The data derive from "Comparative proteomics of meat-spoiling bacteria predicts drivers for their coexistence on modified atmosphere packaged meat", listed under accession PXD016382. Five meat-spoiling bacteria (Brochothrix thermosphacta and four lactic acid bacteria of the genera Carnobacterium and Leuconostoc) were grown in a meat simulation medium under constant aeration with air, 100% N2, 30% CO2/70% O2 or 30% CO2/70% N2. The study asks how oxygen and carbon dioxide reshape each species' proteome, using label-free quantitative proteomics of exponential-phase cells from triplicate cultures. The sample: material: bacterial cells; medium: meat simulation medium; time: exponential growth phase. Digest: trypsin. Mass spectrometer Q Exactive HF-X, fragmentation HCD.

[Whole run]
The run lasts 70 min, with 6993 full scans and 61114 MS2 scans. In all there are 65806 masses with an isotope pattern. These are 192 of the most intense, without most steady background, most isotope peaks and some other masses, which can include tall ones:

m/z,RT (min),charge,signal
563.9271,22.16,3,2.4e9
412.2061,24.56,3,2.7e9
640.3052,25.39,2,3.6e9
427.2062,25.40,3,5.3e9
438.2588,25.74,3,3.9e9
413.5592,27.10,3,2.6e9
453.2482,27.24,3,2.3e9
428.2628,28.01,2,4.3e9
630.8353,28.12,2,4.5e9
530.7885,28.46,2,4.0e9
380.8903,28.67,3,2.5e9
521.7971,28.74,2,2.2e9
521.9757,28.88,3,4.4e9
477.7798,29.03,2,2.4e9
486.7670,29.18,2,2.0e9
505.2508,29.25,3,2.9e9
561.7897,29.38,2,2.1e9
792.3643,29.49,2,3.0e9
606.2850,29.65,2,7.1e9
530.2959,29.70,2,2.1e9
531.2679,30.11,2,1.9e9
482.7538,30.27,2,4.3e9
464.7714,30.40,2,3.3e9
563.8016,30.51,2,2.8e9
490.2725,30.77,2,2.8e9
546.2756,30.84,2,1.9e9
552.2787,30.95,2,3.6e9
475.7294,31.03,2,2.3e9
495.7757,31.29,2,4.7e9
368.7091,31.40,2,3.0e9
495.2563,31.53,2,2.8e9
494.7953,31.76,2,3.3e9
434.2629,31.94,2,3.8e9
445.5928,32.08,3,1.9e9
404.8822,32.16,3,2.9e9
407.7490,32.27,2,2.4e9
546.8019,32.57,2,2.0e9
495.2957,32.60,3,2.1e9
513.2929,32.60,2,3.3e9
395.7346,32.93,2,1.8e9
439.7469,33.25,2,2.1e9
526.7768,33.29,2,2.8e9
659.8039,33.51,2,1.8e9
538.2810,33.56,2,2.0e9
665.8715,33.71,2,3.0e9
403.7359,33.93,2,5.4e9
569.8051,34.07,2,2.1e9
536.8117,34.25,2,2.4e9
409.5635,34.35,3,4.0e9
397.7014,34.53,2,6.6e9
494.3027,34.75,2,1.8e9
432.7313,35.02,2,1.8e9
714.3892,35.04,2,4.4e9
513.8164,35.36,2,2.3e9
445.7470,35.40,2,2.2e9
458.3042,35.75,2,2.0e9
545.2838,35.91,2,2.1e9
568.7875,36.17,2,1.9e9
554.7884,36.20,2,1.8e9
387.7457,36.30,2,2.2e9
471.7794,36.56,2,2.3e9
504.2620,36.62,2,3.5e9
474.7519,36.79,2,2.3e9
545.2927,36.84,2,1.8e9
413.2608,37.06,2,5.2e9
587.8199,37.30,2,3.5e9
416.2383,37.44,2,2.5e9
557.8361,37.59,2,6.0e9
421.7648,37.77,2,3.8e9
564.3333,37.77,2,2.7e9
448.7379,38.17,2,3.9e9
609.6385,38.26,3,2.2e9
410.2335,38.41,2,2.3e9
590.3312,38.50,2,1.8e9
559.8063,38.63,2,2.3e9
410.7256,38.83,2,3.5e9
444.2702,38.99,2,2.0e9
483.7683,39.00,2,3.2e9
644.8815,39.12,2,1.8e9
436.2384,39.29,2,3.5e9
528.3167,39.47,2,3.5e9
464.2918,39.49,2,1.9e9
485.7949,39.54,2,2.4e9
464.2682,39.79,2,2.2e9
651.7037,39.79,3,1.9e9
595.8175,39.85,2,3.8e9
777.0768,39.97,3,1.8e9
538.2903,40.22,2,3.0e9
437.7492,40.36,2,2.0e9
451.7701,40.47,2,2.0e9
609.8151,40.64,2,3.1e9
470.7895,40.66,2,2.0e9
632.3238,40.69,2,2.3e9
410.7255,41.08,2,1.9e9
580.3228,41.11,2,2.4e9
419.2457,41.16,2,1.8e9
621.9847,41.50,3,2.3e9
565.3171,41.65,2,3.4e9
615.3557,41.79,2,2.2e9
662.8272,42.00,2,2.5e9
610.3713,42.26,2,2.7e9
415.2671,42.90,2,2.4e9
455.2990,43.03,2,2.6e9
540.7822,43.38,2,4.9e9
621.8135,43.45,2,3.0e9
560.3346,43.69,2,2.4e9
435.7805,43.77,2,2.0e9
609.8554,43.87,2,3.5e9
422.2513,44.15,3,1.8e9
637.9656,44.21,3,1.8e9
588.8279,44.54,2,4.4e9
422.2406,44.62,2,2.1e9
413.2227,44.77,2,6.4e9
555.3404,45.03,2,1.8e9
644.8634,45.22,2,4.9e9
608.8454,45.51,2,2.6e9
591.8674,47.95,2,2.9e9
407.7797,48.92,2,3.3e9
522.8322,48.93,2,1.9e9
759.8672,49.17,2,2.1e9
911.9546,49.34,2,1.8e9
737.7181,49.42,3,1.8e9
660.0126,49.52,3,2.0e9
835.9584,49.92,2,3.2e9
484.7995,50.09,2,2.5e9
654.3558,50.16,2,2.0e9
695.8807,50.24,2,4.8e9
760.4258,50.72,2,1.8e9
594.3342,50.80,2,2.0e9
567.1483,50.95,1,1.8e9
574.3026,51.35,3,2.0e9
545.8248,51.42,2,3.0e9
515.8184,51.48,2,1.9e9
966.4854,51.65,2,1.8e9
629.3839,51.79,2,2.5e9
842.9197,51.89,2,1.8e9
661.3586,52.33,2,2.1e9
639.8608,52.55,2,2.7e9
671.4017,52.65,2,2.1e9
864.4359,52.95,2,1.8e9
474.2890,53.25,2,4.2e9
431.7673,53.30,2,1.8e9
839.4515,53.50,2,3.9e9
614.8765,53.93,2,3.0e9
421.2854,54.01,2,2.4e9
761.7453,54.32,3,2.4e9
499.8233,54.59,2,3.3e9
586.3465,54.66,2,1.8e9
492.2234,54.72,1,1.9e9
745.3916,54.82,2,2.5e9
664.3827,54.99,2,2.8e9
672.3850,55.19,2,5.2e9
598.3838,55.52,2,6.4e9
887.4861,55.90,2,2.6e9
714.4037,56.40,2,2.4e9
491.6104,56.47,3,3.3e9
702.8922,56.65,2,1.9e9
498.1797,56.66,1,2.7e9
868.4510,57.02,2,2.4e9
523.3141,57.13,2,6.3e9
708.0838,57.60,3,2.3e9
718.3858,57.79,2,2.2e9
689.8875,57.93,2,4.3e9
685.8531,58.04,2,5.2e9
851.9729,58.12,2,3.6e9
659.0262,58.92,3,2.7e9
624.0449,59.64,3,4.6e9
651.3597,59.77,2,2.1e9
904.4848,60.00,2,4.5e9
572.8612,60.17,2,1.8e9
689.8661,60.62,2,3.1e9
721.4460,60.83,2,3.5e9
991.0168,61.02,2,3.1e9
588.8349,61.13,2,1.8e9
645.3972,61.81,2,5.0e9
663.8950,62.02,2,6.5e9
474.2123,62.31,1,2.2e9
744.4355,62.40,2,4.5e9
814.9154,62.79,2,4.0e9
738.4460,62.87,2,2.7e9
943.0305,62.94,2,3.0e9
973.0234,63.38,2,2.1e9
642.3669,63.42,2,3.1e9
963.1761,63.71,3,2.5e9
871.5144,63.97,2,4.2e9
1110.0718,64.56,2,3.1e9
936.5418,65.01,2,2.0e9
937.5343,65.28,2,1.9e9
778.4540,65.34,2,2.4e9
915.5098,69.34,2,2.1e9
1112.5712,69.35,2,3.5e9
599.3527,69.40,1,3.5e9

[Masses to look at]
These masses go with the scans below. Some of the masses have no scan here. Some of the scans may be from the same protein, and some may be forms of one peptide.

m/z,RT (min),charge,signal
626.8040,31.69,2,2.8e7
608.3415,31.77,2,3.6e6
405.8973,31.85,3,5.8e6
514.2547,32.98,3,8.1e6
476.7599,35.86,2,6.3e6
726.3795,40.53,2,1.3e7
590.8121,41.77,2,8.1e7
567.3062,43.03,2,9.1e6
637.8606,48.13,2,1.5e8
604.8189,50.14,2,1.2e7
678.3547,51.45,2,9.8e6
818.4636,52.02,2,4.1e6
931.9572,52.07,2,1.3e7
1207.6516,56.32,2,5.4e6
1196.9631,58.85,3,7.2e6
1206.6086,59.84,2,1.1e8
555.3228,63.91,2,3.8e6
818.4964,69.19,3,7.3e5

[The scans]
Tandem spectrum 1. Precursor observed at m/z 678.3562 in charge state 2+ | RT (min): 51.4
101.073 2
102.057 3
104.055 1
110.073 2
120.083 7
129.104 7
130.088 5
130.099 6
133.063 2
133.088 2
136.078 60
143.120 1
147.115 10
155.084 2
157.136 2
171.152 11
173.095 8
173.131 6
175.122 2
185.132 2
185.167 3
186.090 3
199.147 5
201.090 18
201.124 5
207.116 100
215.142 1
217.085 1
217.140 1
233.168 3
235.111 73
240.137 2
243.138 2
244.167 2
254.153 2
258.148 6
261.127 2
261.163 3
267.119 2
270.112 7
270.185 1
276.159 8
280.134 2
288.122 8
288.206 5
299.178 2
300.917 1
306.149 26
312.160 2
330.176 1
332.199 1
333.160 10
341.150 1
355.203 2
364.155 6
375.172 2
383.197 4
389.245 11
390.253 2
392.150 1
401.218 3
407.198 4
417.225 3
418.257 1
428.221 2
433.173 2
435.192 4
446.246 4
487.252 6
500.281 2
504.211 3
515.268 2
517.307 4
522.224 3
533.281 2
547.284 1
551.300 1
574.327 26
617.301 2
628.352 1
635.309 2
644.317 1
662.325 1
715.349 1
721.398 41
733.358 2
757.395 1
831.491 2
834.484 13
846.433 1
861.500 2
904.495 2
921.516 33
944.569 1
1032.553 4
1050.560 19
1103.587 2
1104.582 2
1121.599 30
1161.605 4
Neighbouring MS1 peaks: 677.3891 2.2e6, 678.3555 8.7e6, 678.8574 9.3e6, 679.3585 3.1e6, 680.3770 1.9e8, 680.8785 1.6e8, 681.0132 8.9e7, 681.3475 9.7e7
Leading candidate: AYAESIFGQIEK
Assignment confidence: 99%
Assignments:
imm. Q: 101.073
imm. E: 102.057
imm. F: 120.083
y1-H2O: 129.104
y1-NH3: 130.088
imm. Y: 136.078
y1: 147.115
internal-AE-CO: 173.095
internal-SI-CO: 173.131
internal-GQ: 186.090
internal-AE: 201.090
internal-SI: 201.124
a2: 207.116
internal-IE-CO: 215.142
internal-ES: 217.085
internal-IF-CO: 233.168
b2: 235.111
internal-IE: 243.138
y2-H2O: 258.148
internal-IF: 261.163
internal-AES-H2O: 270.112
y2: 276.159
internal-AES: 288.122
internal-GQI: 299.178
b3: 306.149
internal-FGQ: 333.160
internal-YAE: 364.155
y3: 389.245
a4: 407.198
internal-GQIE: 428.221
b4: 435.192
internal-IFGQ: 446.246
y4-NH3: 500.281
b5-H2O: 504.211
y4: 517.307
b5: 522.224
y5: 574.327
b6-H2O: 617.301
b6: 635.309
y6: 721.398
y7: 834.484
y8-NH3: 904.495
y8: 921.516
y9-H2O: 1032.553
y9: 1050.560
y10-H2O: 1103.587
y10-NH3: 1104.582
y10: 1121.599

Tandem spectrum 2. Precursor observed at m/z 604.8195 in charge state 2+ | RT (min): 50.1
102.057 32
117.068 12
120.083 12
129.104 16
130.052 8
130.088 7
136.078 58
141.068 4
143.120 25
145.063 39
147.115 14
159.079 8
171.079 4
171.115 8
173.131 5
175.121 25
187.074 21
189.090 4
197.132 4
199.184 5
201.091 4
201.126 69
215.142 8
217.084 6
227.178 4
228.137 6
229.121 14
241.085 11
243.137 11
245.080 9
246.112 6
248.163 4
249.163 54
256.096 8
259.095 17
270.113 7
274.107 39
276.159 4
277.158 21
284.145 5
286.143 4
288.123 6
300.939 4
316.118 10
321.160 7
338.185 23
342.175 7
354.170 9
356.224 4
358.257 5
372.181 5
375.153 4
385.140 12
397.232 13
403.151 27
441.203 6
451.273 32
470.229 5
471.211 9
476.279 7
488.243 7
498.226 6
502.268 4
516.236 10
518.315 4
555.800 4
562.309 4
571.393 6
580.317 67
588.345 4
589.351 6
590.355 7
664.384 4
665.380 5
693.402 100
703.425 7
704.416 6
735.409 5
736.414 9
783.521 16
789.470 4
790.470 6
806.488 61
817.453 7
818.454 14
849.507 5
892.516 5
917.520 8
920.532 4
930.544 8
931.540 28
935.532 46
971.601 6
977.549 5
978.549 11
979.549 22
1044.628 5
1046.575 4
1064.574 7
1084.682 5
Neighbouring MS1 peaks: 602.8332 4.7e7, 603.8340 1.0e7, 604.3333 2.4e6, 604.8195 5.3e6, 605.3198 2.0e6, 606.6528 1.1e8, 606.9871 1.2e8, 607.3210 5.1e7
Leading candidate: SGEELLEIYR
Assignment confidence: 99%
Assignments:
imm. E: 102.057
a2: 117.068
imm. Y: 136.078
b2: 145.063
internal-GE-CO: 159.079
y1: 175.121
internal-GE: 187.074
internal-LL-CO: 199.184
internal-EL-CO: 215.142
internal-LL: 227.178
internal-EE-H2O: 241.085
internal-EL: 243.137
a3: 246.112
internal-IY-CO: 249.163
b3-H2O: 256.096
internal-EE: 259.095
b3: 274.107
internal-IY: 277.158
internal-GEE: 316.118
y2-NH3: 321.160
y2: 338.185
internal-EEL-H2O: 354.170
internal-ELL: 356.224
internal-EEL: 372.181
a4: 375.153
b4-H2O: 385.140
b4: 403.151
y3: 451.273
a5: 488.243
b5-H2O: 498.226
b5: 516.236
y4-H2O: 562.309
y4: 580.317
y5: 693.402
y6: 806.488
y7-H2O: 917.520
y7: 935.532
y8-H2O: 1046.575
y8: 1064.574

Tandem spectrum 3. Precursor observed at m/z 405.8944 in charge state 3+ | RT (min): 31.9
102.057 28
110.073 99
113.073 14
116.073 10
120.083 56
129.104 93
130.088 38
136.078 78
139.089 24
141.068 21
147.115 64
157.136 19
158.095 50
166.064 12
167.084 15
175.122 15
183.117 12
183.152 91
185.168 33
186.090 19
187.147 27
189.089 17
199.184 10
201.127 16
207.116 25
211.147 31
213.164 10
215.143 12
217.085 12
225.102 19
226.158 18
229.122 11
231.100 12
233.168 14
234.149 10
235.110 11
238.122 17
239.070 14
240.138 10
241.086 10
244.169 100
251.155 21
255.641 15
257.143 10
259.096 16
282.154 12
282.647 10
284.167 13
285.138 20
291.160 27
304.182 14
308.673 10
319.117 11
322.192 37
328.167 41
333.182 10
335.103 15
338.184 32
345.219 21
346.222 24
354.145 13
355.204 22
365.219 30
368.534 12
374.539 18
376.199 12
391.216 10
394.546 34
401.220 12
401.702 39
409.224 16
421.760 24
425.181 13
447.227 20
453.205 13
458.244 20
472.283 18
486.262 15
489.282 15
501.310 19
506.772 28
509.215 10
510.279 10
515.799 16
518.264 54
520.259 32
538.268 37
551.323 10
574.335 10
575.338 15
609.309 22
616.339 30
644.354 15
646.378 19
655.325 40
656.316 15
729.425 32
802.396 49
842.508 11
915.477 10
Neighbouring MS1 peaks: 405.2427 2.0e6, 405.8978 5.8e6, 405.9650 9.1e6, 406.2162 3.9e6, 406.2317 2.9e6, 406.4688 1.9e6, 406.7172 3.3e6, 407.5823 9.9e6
Leading candidate: NASTLLDKEPK
Assignment confidence: 90%
Assignments:
imm. E: 102.057
y1-H2O: 129.104
y1-NH3: 130.088
y1: 147.115
a2: 158.095
b2: 186.090
y2-H2O: 226.158
y2: 244.169
y5²⁺: 308.673
y3-H2O: 355.204
y6²⁺: 365.219
y7²⁺: 421.760
y8²⁺: 472.283
y4: 501.310
y9²⁺: 515.799
y10²⁺: 551.323
y5: 616.339
y6: 729.425
y7: 842.508
Likely interfering peptide: AIHSEAPIFHANGEK/4 at m/z 405.96, with b3 322.192, y3 333.182, b4 409.224, y4 447.227, y5 518.264, b5 538.268, b6 609.309, y6 655.325, y7 802.396, y8 915.477

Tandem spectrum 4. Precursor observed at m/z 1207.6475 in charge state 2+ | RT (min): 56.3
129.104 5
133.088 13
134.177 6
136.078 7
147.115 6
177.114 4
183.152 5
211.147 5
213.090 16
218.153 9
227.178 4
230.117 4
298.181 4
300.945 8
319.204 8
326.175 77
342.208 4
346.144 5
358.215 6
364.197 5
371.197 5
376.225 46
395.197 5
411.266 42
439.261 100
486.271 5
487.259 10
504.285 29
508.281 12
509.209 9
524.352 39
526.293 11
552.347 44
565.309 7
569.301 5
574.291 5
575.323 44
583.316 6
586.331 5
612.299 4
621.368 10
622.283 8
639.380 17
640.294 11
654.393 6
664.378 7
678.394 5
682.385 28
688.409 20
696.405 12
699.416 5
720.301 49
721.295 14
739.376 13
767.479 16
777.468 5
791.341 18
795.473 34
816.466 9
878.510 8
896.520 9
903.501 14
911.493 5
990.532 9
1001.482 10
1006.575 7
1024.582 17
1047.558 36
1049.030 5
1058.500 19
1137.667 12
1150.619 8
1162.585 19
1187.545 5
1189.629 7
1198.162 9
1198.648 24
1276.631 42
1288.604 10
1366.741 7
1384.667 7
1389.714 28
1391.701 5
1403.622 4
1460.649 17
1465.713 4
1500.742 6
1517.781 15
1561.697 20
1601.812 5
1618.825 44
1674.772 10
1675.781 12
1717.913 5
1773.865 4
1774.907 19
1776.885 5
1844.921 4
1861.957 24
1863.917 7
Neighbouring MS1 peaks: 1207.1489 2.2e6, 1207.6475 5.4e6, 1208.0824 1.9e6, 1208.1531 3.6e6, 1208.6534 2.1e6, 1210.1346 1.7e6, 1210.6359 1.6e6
Leading candidate: LPDLISGVTQLNDGSSQLAQGTAK isolated at M+1
Assignment confidence: 99%
Assignments:
y1-H2O: 129.104
y1: 147.115
a2: 183.152
b2: 211.147
internal-PD: 213.090
y2: 218.153
internal-LI: 227.178
internal-TQ: 230.117
a3: 298.181
y3: 319.204
b3: 326.175
internal-DLI: 342.208
y4-H2O: 358.215
y4: 376.225
a4: 411.266
b4: 439.261
y5-H2O: 486.271
y5-NH3: 487.259
y5: 504.285
a5: 524.352
internal-PDLIS: 526.293
b5: 552.347
y6: 575.323
internal-PDLISG: 583.316
b6-H2O: 621.368
b6: 639.380
b7-H2O: 678.394
y7: 688.409
b7: 696.405
a8: 767.479
b8-H2O: 777.468
b8: 795.473
y8: 816.466
b9-H2O: 878.510
b9: 896.520
y9: 903.501
y10: 990.532
b10-H2O: 1006.575
b10: 1024.582
y11: 1047.558
b11: 1137.667
y12: 1162.585
y13: 1276.631
b13: 1366.741
y14: 1389.714
y15-NH3: 1500.742
y15: 1517.781
y16-NH3: 1601.812
y16: 1618.825
y18: 1774.907
y19-NH3: 1844.921
y19: 1861.957

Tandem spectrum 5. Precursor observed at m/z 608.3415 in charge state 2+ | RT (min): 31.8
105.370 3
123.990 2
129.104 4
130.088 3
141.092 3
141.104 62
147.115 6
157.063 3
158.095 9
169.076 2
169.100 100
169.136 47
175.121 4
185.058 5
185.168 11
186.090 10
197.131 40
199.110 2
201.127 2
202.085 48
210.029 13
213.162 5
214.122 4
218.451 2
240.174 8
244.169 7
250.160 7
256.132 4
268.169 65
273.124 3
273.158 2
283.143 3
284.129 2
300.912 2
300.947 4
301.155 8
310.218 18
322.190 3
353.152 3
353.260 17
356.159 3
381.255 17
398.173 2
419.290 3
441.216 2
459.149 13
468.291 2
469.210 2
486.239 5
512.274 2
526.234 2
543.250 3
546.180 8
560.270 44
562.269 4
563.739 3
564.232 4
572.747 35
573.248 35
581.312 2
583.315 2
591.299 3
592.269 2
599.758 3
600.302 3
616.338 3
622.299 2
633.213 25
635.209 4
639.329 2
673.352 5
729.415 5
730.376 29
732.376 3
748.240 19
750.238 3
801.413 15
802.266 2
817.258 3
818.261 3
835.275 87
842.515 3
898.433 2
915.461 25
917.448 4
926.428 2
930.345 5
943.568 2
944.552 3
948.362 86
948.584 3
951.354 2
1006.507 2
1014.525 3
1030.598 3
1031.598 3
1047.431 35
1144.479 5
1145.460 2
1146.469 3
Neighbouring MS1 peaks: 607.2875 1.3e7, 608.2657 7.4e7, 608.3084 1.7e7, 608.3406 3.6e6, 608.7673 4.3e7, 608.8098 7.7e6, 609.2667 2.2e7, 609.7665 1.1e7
Same neutral mass as scan 3, at another charge and at about the same time. Shared peaks include scan 3's b2, y1, y2, y5, y6 and y7.
Leading candidate: NASTLLDKEPK
Assignment confidence: 90%
Assignments:
y1-H2O: 129.104
y1-NH3: 130.088
y1: 147.115
a2: 158.095
b2: 186.090
y2: 244.169
b3: 273.124
b4-H2O: 356.159
b6-NH3: 583.315
y5: 616.338
y6: 729.415
y7: 842.515
y8: 943.568
y9: 1030.598
y9 13C: 1031.598

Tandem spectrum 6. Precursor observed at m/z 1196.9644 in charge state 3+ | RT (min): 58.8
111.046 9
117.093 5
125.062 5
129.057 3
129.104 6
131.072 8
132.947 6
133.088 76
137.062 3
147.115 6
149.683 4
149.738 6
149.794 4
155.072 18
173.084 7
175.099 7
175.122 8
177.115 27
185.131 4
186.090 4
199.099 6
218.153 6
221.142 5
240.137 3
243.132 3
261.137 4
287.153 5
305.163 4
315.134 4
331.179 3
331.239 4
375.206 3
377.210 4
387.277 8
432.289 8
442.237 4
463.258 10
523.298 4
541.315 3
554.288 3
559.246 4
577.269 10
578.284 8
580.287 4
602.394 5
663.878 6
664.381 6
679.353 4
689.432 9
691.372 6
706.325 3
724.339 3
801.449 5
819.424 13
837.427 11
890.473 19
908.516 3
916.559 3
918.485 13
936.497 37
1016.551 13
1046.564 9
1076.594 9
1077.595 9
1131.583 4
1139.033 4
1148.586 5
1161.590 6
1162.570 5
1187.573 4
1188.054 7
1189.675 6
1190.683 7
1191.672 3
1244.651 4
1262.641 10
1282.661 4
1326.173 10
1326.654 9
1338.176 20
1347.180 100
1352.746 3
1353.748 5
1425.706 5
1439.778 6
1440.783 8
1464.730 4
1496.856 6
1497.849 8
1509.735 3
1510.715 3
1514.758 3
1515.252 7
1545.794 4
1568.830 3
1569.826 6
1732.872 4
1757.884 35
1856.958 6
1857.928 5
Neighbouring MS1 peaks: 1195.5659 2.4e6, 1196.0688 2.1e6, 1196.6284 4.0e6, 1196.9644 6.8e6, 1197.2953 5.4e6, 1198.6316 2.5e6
Leading candidate: LASSTVTFSEGAEKLEVGLNQYTDGVAQLDSGATK isolated at M+2
Assignment confidence: 75%
Lower-ranked matches: LASSTVTFSEGAEKLEVGLN[Deamidated]QYTDGVAQLDSGATK isolated at M+1 - 10%
The 1 Da shift has two readings: isotope or deamidation.
Assignments, assuming the first:
y1-H2O: 129.104
y1: 147.115
b2: 185.131
b5-H2O: 442.237
y5: 463.258
y6: 578.284
y7: 691.372
y9: 890.473
y11: 1046.564
y12: 1161.590
y13: 1262.641
y25²⁺: 1282.661
y26-H2O²⁺: 1338.176
y26²⁺: 1347.180
y14: 1425.706
y29²⁺: 1514.758
y29²⁺ 13C: 1515.252

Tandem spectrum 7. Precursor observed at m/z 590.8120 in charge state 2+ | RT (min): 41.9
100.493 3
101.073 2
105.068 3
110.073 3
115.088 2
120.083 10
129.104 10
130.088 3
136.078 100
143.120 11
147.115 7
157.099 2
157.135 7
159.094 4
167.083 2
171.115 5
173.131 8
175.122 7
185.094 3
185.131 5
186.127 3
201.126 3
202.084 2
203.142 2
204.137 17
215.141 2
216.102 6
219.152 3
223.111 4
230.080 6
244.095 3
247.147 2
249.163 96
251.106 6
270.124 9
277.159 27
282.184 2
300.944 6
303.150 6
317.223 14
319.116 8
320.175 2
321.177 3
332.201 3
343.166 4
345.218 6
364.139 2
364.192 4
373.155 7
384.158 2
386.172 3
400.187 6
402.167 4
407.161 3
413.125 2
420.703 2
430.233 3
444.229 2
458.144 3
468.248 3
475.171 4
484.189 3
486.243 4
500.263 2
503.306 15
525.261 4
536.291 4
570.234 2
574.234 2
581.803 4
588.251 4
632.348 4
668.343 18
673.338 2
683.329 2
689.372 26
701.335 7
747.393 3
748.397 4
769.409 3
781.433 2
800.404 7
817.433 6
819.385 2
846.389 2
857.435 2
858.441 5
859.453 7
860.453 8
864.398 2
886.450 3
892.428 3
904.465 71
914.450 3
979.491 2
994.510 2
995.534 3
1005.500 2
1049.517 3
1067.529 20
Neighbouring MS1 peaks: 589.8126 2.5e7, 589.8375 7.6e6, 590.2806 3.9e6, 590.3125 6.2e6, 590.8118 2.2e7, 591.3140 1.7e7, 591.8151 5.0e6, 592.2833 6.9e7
Leading candidate: IYSQGEWLGK
Assignment confidence: 99%
Assignments:
imm. Q: 101.073
y1-H2O: 129.104
y1-NH3: 130.088
imm. Y: 136.078
internal-LG-CO: 143.120
y1: 147.115
imm. W: 159.094
internal-LG: 171.115
y2-H2O: 186.127
y2: 204.137
internal-SQ: 216.102
internal-YS-CO: 223.111
a2: 249.163
internal-YS: 251.106
b2: 277.159
y3: 317.223
b3: 364.192
internal-GEW: 373.155
internal-SQGE: 402.167
internal-GEWL: 486.243
y4: 503.306
y9-H2O²⁺: 525.261
precursor-H2O²⁺: 581.803
y5: 632.348
y6: 689.372
y7-NH3: 800.404
y7: 817.433
b7-H2O: 846.389
b7: 864.398
y8-H2O: 886.450
y8: 904.465
y9-H2O: 1049.517
y9: 1067.529

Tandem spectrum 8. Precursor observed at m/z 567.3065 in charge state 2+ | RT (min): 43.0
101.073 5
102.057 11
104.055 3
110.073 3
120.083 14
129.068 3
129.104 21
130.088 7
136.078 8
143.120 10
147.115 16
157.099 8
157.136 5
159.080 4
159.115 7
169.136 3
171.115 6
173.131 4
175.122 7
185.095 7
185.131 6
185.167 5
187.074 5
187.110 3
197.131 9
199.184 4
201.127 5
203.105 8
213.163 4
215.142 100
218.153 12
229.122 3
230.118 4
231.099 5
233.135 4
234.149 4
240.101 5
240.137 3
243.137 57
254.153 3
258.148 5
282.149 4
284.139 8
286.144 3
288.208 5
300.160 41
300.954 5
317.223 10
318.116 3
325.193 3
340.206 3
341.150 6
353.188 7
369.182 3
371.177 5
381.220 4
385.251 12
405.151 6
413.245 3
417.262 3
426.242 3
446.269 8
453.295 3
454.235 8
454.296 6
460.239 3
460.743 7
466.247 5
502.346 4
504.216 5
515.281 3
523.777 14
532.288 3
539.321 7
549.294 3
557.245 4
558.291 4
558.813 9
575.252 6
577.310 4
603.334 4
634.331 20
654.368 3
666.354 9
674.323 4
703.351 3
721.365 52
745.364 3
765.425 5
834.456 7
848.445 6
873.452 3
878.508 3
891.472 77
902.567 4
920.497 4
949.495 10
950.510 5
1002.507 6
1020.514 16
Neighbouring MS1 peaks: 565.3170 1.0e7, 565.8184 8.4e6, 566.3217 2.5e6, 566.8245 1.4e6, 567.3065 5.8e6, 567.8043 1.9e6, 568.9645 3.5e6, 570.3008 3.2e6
Leading candidate: LEGLSGMEVAK
Assignment confidence: 99%
Assignments:
imm. E: 102.057
imm. M: 104.055
y1-H2O: 129.104
y1-NH3: 130.088
internal-GL-CO: 143.120
y1: 147.115
internal-EG-CO: 159.080
internal-GL: 171.115
internal-EG: 187.074
y2-NH3: 201.127
a2: 215.142
y2: 218.153
internal-EV: 229.122
internal-GLS-H2O: 240.137
b2: 243.137
internal-GLS: 258.148
b3-H2O: 282.149
b3: 300.160
y3: 317.223
internal-GME: 318.116
a4: 385.251
internal-SGME: 405.151
b4: 413.245
y4: 446.269
y5: 577.310
y6: 634.331
y7-H2O: 703.351
y7: 721.365
y8: 834.456
y9: 891.472
y10-H2O: 1002.507
y10: 1020.514

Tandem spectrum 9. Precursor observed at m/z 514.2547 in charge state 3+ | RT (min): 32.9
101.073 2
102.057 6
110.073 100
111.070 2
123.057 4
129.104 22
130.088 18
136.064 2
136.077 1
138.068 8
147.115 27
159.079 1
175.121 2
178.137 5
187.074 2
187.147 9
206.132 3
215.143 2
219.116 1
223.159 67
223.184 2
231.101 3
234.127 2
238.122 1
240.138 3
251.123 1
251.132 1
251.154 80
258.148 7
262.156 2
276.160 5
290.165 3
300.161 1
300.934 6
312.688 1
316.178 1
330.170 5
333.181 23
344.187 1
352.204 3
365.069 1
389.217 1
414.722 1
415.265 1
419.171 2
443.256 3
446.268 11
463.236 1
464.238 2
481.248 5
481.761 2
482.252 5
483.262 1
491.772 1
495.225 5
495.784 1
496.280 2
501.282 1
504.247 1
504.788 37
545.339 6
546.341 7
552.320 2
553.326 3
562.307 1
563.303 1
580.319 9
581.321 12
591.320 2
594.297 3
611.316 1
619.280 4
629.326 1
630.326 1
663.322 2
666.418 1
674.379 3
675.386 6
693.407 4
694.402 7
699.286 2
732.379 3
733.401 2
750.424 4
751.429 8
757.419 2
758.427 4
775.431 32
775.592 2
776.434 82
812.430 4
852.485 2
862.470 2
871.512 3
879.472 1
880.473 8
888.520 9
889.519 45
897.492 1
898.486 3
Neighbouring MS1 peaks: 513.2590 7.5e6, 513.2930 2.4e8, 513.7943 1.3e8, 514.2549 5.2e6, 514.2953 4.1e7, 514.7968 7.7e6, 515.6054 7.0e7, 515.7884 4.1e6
Leading candidate: HLEDVSQLDDNQK
Assignment confidence: 98%
Assignments:
imm. Q: 101.073
imm. E: 102.057
imm. H: 110.073
y1-H2O: 129.104
y1-NH3: 130.088
y1: 147.115
a2: 223.159
b2: 251.154
y2-NH3: 258.148
a3: 352.204
y3: 389.217
b4: 495.225
y4: 504.247
b5: 594.297
y5: 619.280
b6-H2O: 663.322
Likely interfering peptide: HLTEVLGEK/2 at m/z 513.29, with y2 276.160, y3 333.181, y4 446.268, b4 481.248, y5 545.339, b5 580.319, y6 674.379, b6 693.407, b7 750.424, y7 775.431, b8 879.472, y8 888.520

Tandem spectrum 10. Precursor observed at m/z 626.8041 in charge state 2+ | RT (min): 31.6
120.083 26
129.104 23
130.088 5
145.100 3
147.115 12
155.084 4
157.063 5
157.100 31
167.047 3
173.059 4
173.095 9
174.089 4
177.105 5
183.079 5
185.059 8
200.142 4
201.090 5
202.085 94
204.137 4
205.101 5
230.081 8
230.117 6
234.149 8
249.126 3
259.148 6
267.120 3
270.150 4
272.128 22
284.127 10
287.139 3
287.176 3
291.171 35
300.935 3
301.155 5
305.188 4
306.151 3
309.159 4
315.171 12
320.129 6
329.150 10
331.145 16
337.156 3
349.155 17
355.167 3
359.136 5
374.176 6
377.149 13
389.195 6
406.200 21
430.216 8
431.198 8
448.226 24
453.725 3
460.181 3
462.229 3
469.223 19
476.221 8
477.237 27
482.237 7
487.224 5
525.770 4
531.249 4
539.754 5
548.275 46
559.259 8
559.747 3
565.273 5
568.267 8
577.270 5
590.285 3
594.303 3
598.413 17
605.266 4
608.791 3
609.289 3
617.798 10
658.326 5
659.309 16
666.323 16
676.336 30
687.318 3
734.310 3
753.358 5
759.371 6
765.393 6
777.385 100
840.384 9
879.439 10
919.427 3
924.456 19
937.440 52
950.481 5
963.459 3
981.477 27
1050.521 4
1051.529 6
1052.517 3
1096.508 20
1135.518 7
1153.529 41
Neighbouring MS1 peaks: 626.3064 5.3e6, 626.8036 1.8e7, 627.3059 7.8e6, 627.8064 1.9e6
Leading candidate: VGDGFTQAADGSK
Assignment confidence: 99%
Assignments:
imm. F: 120.083
a2: 129.104
y1-NH3: 130.088
y1: 147.115
b2: 157.100
internal-GD: 173.059
internal-GF-CO: 177.105
internal-GF: 205.101
internal-GDG: 230.081
internal-TQ: 230.117
y2: 234.149
internal-FT: 249.126
b3: 272.128
y3: 291.171
a4: 301.155
internal-GFT: 306.151
internal-DGF: 320.129
b4: 329.150
internal-GDGF: 377.149
y8²⁺: 389.195
y4: 406.200
a5: 448.226
y9-H2O²⁺: 453.725
b5: 476.221
y5: 477.237
y10-H2O²⁺: 482.237
y6-NH3: 531.249
y11-H2O²⁺: 539.754
y6: 548.275
b6-H2O: 559.259
y12-H2O²⁺: 568.267
b6: 577.270
precursor-H2O²⁺: 617.798
y7-H2O: 658.326
y7-NH3: 659.309
y7: 676.336
b7-H2O: 687.318
y8-H2O: 759.371
y8: 777.385
y9: 924.456
y10-H2O: 963.459
y10: 981.477
y11: 1096.508
y12-H2O: 1135.518
y12: 1153.529

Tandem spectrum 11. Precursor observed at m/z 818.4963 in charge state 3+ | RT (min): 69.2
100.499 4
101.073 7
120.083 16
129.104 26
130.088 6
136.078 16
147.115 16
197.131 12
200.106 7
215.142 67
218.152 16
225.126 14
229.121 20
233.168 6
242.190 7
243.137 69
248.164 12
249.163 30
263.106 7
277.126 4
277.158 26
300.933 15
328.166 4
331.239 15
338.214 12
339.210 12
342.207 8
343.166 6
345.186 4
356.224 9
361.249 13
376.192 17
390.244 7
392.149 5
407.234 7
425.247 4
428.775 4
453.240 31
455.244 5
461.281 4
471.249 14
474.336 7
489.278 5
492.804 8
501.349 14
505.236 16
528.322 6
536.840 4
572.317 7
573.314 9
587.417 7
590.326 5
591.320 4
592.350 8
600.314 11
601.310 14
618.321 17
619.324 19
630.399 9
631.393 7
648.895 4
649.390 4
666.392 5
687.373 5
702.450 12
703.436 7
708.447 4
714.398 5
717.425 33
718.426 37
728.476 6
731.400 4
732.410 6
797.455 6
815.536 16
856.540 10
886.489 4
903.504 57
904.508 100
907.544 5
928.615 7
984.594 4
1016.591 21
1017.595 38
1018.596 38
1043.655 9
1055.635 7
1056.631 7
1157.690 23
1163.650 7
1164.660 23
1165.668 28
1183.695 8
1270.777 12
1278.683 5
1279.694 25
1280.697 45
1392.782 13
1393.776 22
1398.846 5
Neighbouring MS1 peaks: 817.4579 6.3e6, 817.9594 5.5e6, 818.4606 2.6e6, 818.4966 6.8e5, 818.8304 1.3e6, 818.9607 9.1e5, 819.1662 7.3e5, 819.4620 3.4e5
Leading candidate: YLLKPIQQAQLNDLLN[Deamidated]LIITK
Assignment confidence: 99%
Assignments:
imm. Q: 101.073
y1-H2O: 129.104
y1-NH3: 130.088
imm. Y: 136.078
y1: 147.115
y2: 248.164
a2: 249.163
b2: 277.158
internal-QQA: 328.166
internal-DLL: 342.207
internal-LND: 343.166
b6-NH3²⁺: 356.224
y3: 361.249
b3: 390.244
b7²⁺: 428.775
y4: 474.336
b8²⁺: 492.804
b9²⁺: 528.322
y5: 587.417
b10²⁺: 592.350
b11²⁺: 648.895
y6: 702.450
b6: 728.476
y7: 815.536
b7: 856.540
y8: 928.615
b8: 984.594
y9: 1043.655
b9: 1055.635
b9 13C: 1056.631
y10: 1157.690
b10: 1183.695
y11: 1270.777
y12: 1398.846

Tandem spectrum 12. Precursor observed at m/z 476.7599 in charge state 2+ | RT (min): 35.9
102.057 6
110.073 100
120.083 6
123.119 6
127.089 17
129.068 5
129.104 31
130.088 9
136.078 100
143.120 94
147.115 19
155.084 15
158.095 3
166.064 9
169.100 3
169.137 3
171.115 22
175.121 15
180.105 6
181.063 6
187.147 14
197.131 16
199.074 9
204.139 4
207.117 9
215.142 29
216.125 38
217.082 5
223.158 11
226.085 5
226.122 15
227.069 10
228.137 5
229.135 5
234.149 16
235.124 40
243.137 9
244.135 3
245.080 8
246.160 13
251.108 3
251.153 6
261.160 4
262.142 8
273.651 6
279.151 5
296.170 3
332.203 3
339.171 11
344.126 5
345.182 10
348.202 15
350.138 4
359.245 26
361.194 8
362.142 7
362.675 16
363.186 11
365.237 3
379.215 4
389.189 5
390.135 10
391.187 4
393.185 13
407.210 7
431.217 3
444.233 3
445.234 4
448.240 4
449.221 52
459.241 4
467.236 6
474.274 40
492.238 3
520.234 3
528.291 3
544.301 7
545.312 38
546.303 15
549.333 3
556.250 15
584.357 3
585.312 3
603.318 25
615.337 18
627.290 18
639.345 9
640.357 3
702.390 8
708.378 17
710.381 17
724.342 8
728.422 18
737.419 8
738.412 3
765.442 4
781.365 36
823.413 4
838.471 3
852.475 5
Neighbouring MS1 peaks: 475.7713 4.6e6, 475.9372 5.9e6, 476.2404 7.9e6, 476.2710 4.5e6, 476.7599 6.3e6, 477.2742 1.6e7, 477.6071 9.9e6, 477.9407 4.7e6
Leading candidate: EIAYIESK
Assignment confidence: 70%
Assignments:
a1: 102.057
y1-H2O: 129.104
y1-NH3: 130.088
imm. Y: 136.078
y1: 147.115
a2: 215.142
y2: 234.149
b2: 243.137
y3-H2O: 345.182
y5: 639.345
y6: 710.381
Likely interfering peptide: GIGPAYMDK/2 at m/z 476.24, with b2 171.115, b3 228.137, y2 262.142, y3 393.185, y4 556.250, y5 627.290, y6 724.342, y7 781.365

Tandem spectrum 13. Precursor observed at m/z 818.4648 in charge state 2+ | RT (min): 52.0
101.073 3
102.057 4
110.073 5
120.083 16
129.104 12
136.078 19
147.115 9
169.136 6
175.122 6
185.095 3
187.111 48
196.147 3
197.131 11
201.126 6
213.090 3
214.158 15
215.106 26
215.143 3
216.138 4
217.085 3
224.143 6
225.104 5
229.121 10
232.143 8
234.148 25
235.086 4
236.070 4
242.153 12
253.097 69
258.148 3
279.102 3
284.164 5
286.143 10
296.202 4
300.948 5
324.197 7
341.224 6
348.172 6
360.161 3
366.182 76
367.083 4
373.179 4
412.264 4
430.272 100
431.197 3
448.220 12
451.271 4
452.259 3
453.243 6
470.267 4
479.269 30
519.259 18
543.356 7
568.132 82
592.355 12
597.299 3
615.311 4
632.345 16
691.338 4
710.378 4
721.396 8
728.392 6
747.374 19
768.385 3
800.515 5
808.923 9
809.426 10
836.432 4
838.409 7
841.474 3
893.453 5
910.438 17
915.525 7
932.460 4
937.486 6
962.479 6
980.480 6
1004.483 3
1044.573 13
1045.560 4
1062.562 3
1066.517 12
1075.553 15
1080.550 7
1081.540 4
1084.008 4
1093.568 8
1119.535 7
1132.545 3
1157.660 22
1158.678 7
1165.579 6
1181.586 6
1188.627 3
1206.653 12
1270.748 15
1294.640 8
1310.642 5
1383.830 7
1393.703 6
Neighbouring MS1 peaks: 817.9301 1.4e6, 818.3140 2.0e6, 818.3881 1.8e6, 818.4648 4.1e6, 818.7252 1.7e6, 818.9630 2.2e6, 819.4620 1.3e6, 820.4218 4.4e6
Leading candidate: DHLILEDGSLIPVSK
Assignment confidence: 99%
Assignments:
imm. E: 102.057
imm. H: 110.073
y1-H2O: 129.104
y1: 147.115
internal-PV-CO: 169.136
internal-VS: 187.111
internal-PV: 197.131
internal-SL: 201.126
y2-H2O: 216.138
a2: 225.104
y2: 234.148
b2-H2O: 235.086
b2: 253.097
internal-GSL: 258.148
internal-PVS: 284.164
b3-H2O: 348.172
b3: 366.182
internal-DGSL: 373.179
y4-H2O: 412.264
y4: 430.272
a4: 451.271
b4: 479.269
y5: 543.356
b5: 592.355
b6: 721.396
b7: 836.432
b8: 893.453
y9: 915.525
b9-H2O: 962.479
b9: 980.480
y10: 1044.573
b10-H2O: 1075.553
b10: 1093.568
y11: 1157.660
b11: 1206.653
y12: 1270.748
y13: 1383.830

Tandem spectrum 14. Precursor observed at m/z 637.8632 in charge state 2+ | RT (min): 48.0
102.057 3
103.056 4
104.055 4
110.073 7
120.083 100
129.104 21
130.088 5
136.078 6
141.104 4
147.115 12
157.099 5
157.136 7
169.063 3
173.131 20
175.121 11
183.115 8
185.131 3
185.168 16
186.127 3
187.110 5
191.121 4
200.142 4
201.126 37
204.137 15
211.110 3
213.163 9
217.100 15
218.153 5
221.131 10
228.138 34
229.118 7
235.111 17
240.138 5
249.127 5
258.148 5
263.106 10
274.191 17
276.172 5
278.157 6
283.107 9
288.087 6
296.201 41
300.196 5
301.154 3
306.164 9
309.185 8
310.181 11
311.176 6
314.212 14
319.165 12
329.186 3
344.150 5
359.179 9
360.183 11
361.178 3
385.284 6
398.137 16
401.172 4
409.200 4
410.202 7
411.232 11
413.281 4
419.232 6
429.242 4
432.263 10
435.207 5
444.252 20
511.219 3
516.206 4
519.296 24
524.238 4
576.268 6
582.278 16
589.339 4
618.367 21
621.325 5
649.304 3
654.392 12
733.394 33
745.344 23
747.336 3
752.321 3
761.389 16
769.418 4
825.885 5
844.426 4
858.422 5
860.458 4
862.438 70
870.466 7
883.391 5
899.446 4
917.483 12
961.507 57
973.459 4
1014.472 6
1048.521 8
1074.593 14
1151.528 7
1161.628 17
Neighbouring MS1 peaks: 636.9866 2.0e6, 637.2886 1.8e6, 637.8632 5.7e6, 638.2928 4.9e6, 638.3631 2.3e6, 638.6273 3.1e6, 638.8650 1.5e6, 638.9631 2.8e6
Leading candidate: ISIVEDVSGVTR
Assignment confidence: 99%
Assignments:
imm. E: 102.057
a2: 173.131
y1: 175.121
b2-H2O: 183.115
b2: 201.126
y2: 276.172
b3-H2O: 296.201
internal-SIV: 300.196
b3: 314.212
internal-VED: 344.150
a4: 385.284
b4: 413.281
internal-SIVE: 429.242
y4: 432.263
y5: 519.296
y6: 618.367
y7: 733.394
y8-H2O: 844.426
y8: 862.438
y9: 961.507
y10: 1074.593
y11: 1161.628
Likely interfering peptide: GVTFTDPIPEAK/2 at m/z 637.84, with y1 147.115, b2 157.099, y2 218.153, b3 258.148, y4 444.252, y6 654.392, y7 769.418, y8 870.466

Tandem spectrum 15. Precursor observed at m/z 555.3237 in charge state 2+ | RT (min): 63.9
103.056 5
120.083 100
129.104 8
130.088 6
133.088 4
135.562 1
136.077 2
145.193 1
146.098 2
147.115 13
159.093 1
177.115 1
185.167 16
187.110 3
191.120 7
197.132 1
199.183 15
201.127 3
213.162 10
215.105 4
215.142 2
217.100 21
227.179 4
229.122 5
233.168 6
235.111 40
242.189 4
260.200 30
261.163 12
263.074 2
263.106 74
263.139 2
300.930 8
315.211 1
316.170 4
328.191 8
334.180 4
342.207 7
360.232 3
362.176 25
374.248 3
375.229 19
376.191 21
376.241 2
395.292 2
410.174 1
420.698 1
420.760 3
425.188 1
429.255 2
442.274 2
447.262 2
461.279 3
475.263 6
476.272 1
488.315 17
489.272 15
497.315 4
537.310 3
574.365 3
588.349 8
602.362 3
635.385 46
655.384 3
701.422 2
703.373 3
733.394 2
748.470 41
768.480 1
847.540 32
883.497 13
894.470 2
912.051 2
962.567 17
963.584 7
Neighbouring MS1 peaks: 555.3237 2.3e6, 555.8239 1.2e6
Leading candidate: FDVLFLDIK
Assignment confidence: 99%
Assignments:
imm. F: 120.083
y1-H2O: 129.104
y1-NH3: 130.088
y1: 147.115
internal-VL-CO: 185.167
internal-DV-CO: 187.110
internal-LD-CO: 201.127
internal-VL: 213.162
internal-DV: 215.105
internal-LD: 229.122
internal-LF-CO: 233.168
a2: 235.111
y2-H2O: 242.189
y2: 260.200
internal-LF: 261.163
b2: 263.106
internal-DVL: 328.191
a3: 334.180
internal-LDI: 342.207
internal-VLF: 360.232
b3: 362.176
internal-LFL: 374.248
y3: 375.229
internal-FLD: 376.191
b4: 475.263
y4: 488.315
y5: 635.385
y6: 748.470
y7: 847.540
y8: 962.567

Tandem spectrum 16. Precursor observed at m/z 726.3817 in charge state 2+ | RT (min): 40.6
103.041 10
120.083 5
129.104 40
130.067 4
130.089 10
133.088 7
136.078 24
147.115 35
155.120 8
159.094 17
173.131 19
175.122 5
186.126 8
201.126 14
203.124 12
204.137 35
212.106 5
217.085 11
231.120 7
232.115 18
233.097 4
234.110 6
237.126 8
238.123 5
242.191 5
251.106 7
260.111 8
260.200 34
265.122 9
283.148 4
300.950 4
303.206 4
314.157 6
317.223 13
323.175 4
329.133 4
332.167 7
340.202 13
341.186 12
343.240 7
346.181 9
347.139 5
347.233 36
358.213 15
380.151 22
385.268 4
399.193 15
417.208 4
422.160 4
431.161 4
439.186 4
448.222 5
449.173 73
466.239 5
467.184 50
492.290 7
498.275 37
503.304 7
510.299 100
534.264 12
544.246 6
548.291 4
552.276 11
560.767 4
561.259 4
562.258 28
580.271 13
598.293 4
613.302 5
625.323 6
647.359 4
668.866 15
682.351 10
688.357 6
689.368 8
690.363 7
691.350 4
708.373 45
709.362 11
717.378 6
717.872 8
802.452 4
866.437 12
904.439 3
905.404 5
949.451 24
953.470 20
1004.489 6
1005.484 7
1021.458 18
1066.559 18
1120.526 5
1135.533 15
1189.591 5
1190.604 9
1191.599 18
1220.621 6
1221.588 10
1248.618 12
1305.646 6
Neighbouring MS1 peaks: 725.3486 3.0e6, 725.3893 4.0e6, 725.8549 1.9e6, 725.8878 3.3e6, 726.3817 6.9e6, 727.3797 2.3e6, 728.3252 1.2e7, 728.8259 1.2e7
Relative to scan 7, the neutral mass is about 271.14 Da heavier. Shared peaks include scan 7's y1, y2, y3, y4 and y6. Moved by the same mass: scan 7's b2 to 548.291 (b4 here), b7 to 1135.533 (b9 here).
Leading candidate: DRIYSQGEWLGK
Assignment confidence: 98%
Assignments:
y1-H2O: 129.104
y1-NH3: 130.089
imm. Y: 136.078
y1: 147.115
imm. W: 159.094
y2-H2O: 186.126
y2: 204.137
y3: 317.223
y4: 503.304
y9²⁺: 534.264
b4: 548.291
y11²⁺: 668.866
y6: 689.368
precursor-H2O²⁺: 717.378
precursor-NH3²⁺: 717.872
b8: 949.451
b9: 1135.533
a10: 1220.621
b10: 1248.618
b11: 1305.646

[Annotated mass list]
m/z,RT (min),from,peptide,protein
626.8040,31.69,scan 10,VGDGFTQAADGSK,YhgE/Pip domain-containing protein (A0AAW8RAD5)
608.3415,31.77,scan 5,NASTLLDKEPK,YhgE/Pip domain-containing protein (A0AAW8RAD5)
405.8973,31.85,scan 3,NASTLLDKEPK,YhgE/Pip domain-containing protein (A0AAW8RAD5)
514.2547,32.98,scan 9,HLEDVSQLDDNQK,a variant or close relative of YhgE/Pip domain-containing protein (A0AAW8RAD5)
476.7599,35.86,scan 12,EIAYIESK (uncertain),"DNA-binding response regulator (A0A7Z8CZT6), if the peptide is right"
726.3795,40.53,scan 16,DRIYSQGEWLGK,der
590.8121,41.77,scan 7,IYSQGEWLGK,der
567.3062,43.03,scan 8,LEGLSGMEVAK,DNA-binding response regulator (A0A7Z8CZT6)
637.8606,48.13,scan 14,ISIVEDVSGVTR,der
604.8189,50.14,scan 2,SGEELLEIYR,DNA-binding response regulator (A0A7Z8CZT6)
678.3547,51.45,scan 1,AYAESIFGQIEK,YhgE/Pip domain-containing protein (A0AAW8RAD5)
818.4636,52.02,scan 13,DHLILEDGSLIPVSK,DNA-binding response regulator (A0A7Z8CZT6)
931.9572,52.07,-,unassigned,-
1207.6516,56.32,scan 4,LPDLISGVTQLNDGSSQLAQGTAK isolated at M+1,YhgE/Pip domain-containing protein (A0AAW8RAD5)
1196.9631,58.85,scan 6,LASSTVTFSEGAEKLEVGLNQYTDGVAQLDSGATK isolated at M+2 (uncertain),YhgE/Pip domain-containing protein (A0AAW8RAD5)
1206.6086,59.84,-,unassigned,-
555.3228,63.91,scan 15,FDVLFLDIK,DNA-binding response regulator (A0A7Z8CZT6)
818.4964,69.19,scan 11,YLLKPIQQAQLNDLLN[Deamidated]LIITK,DNA-binding response regulator (A0A7Z8CZT6)

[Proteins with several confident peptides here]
- Scans 1, 3, 4, 5, 6, 9 and 10: 6 peptides of YhgE/Pip domain-containing protein (MX635_09980, A0AAW8RAD5) or of its close relatives.
- Scans 2, 8, 11, 13 and 15: 5 peptides of DNA-binding response regulator (CKN69_08390, A0A7Z8CZT6). These scans cover residues 38-47, 53-72, 104-124 and 203-217 of its 242 residues. Scan 12 may belong here too.
- Scans 7, 14 and 16: 3 peptides of GTPase Der (der, A0A2R8A0H8). These scans cover residues 28-51 of its 437 residues.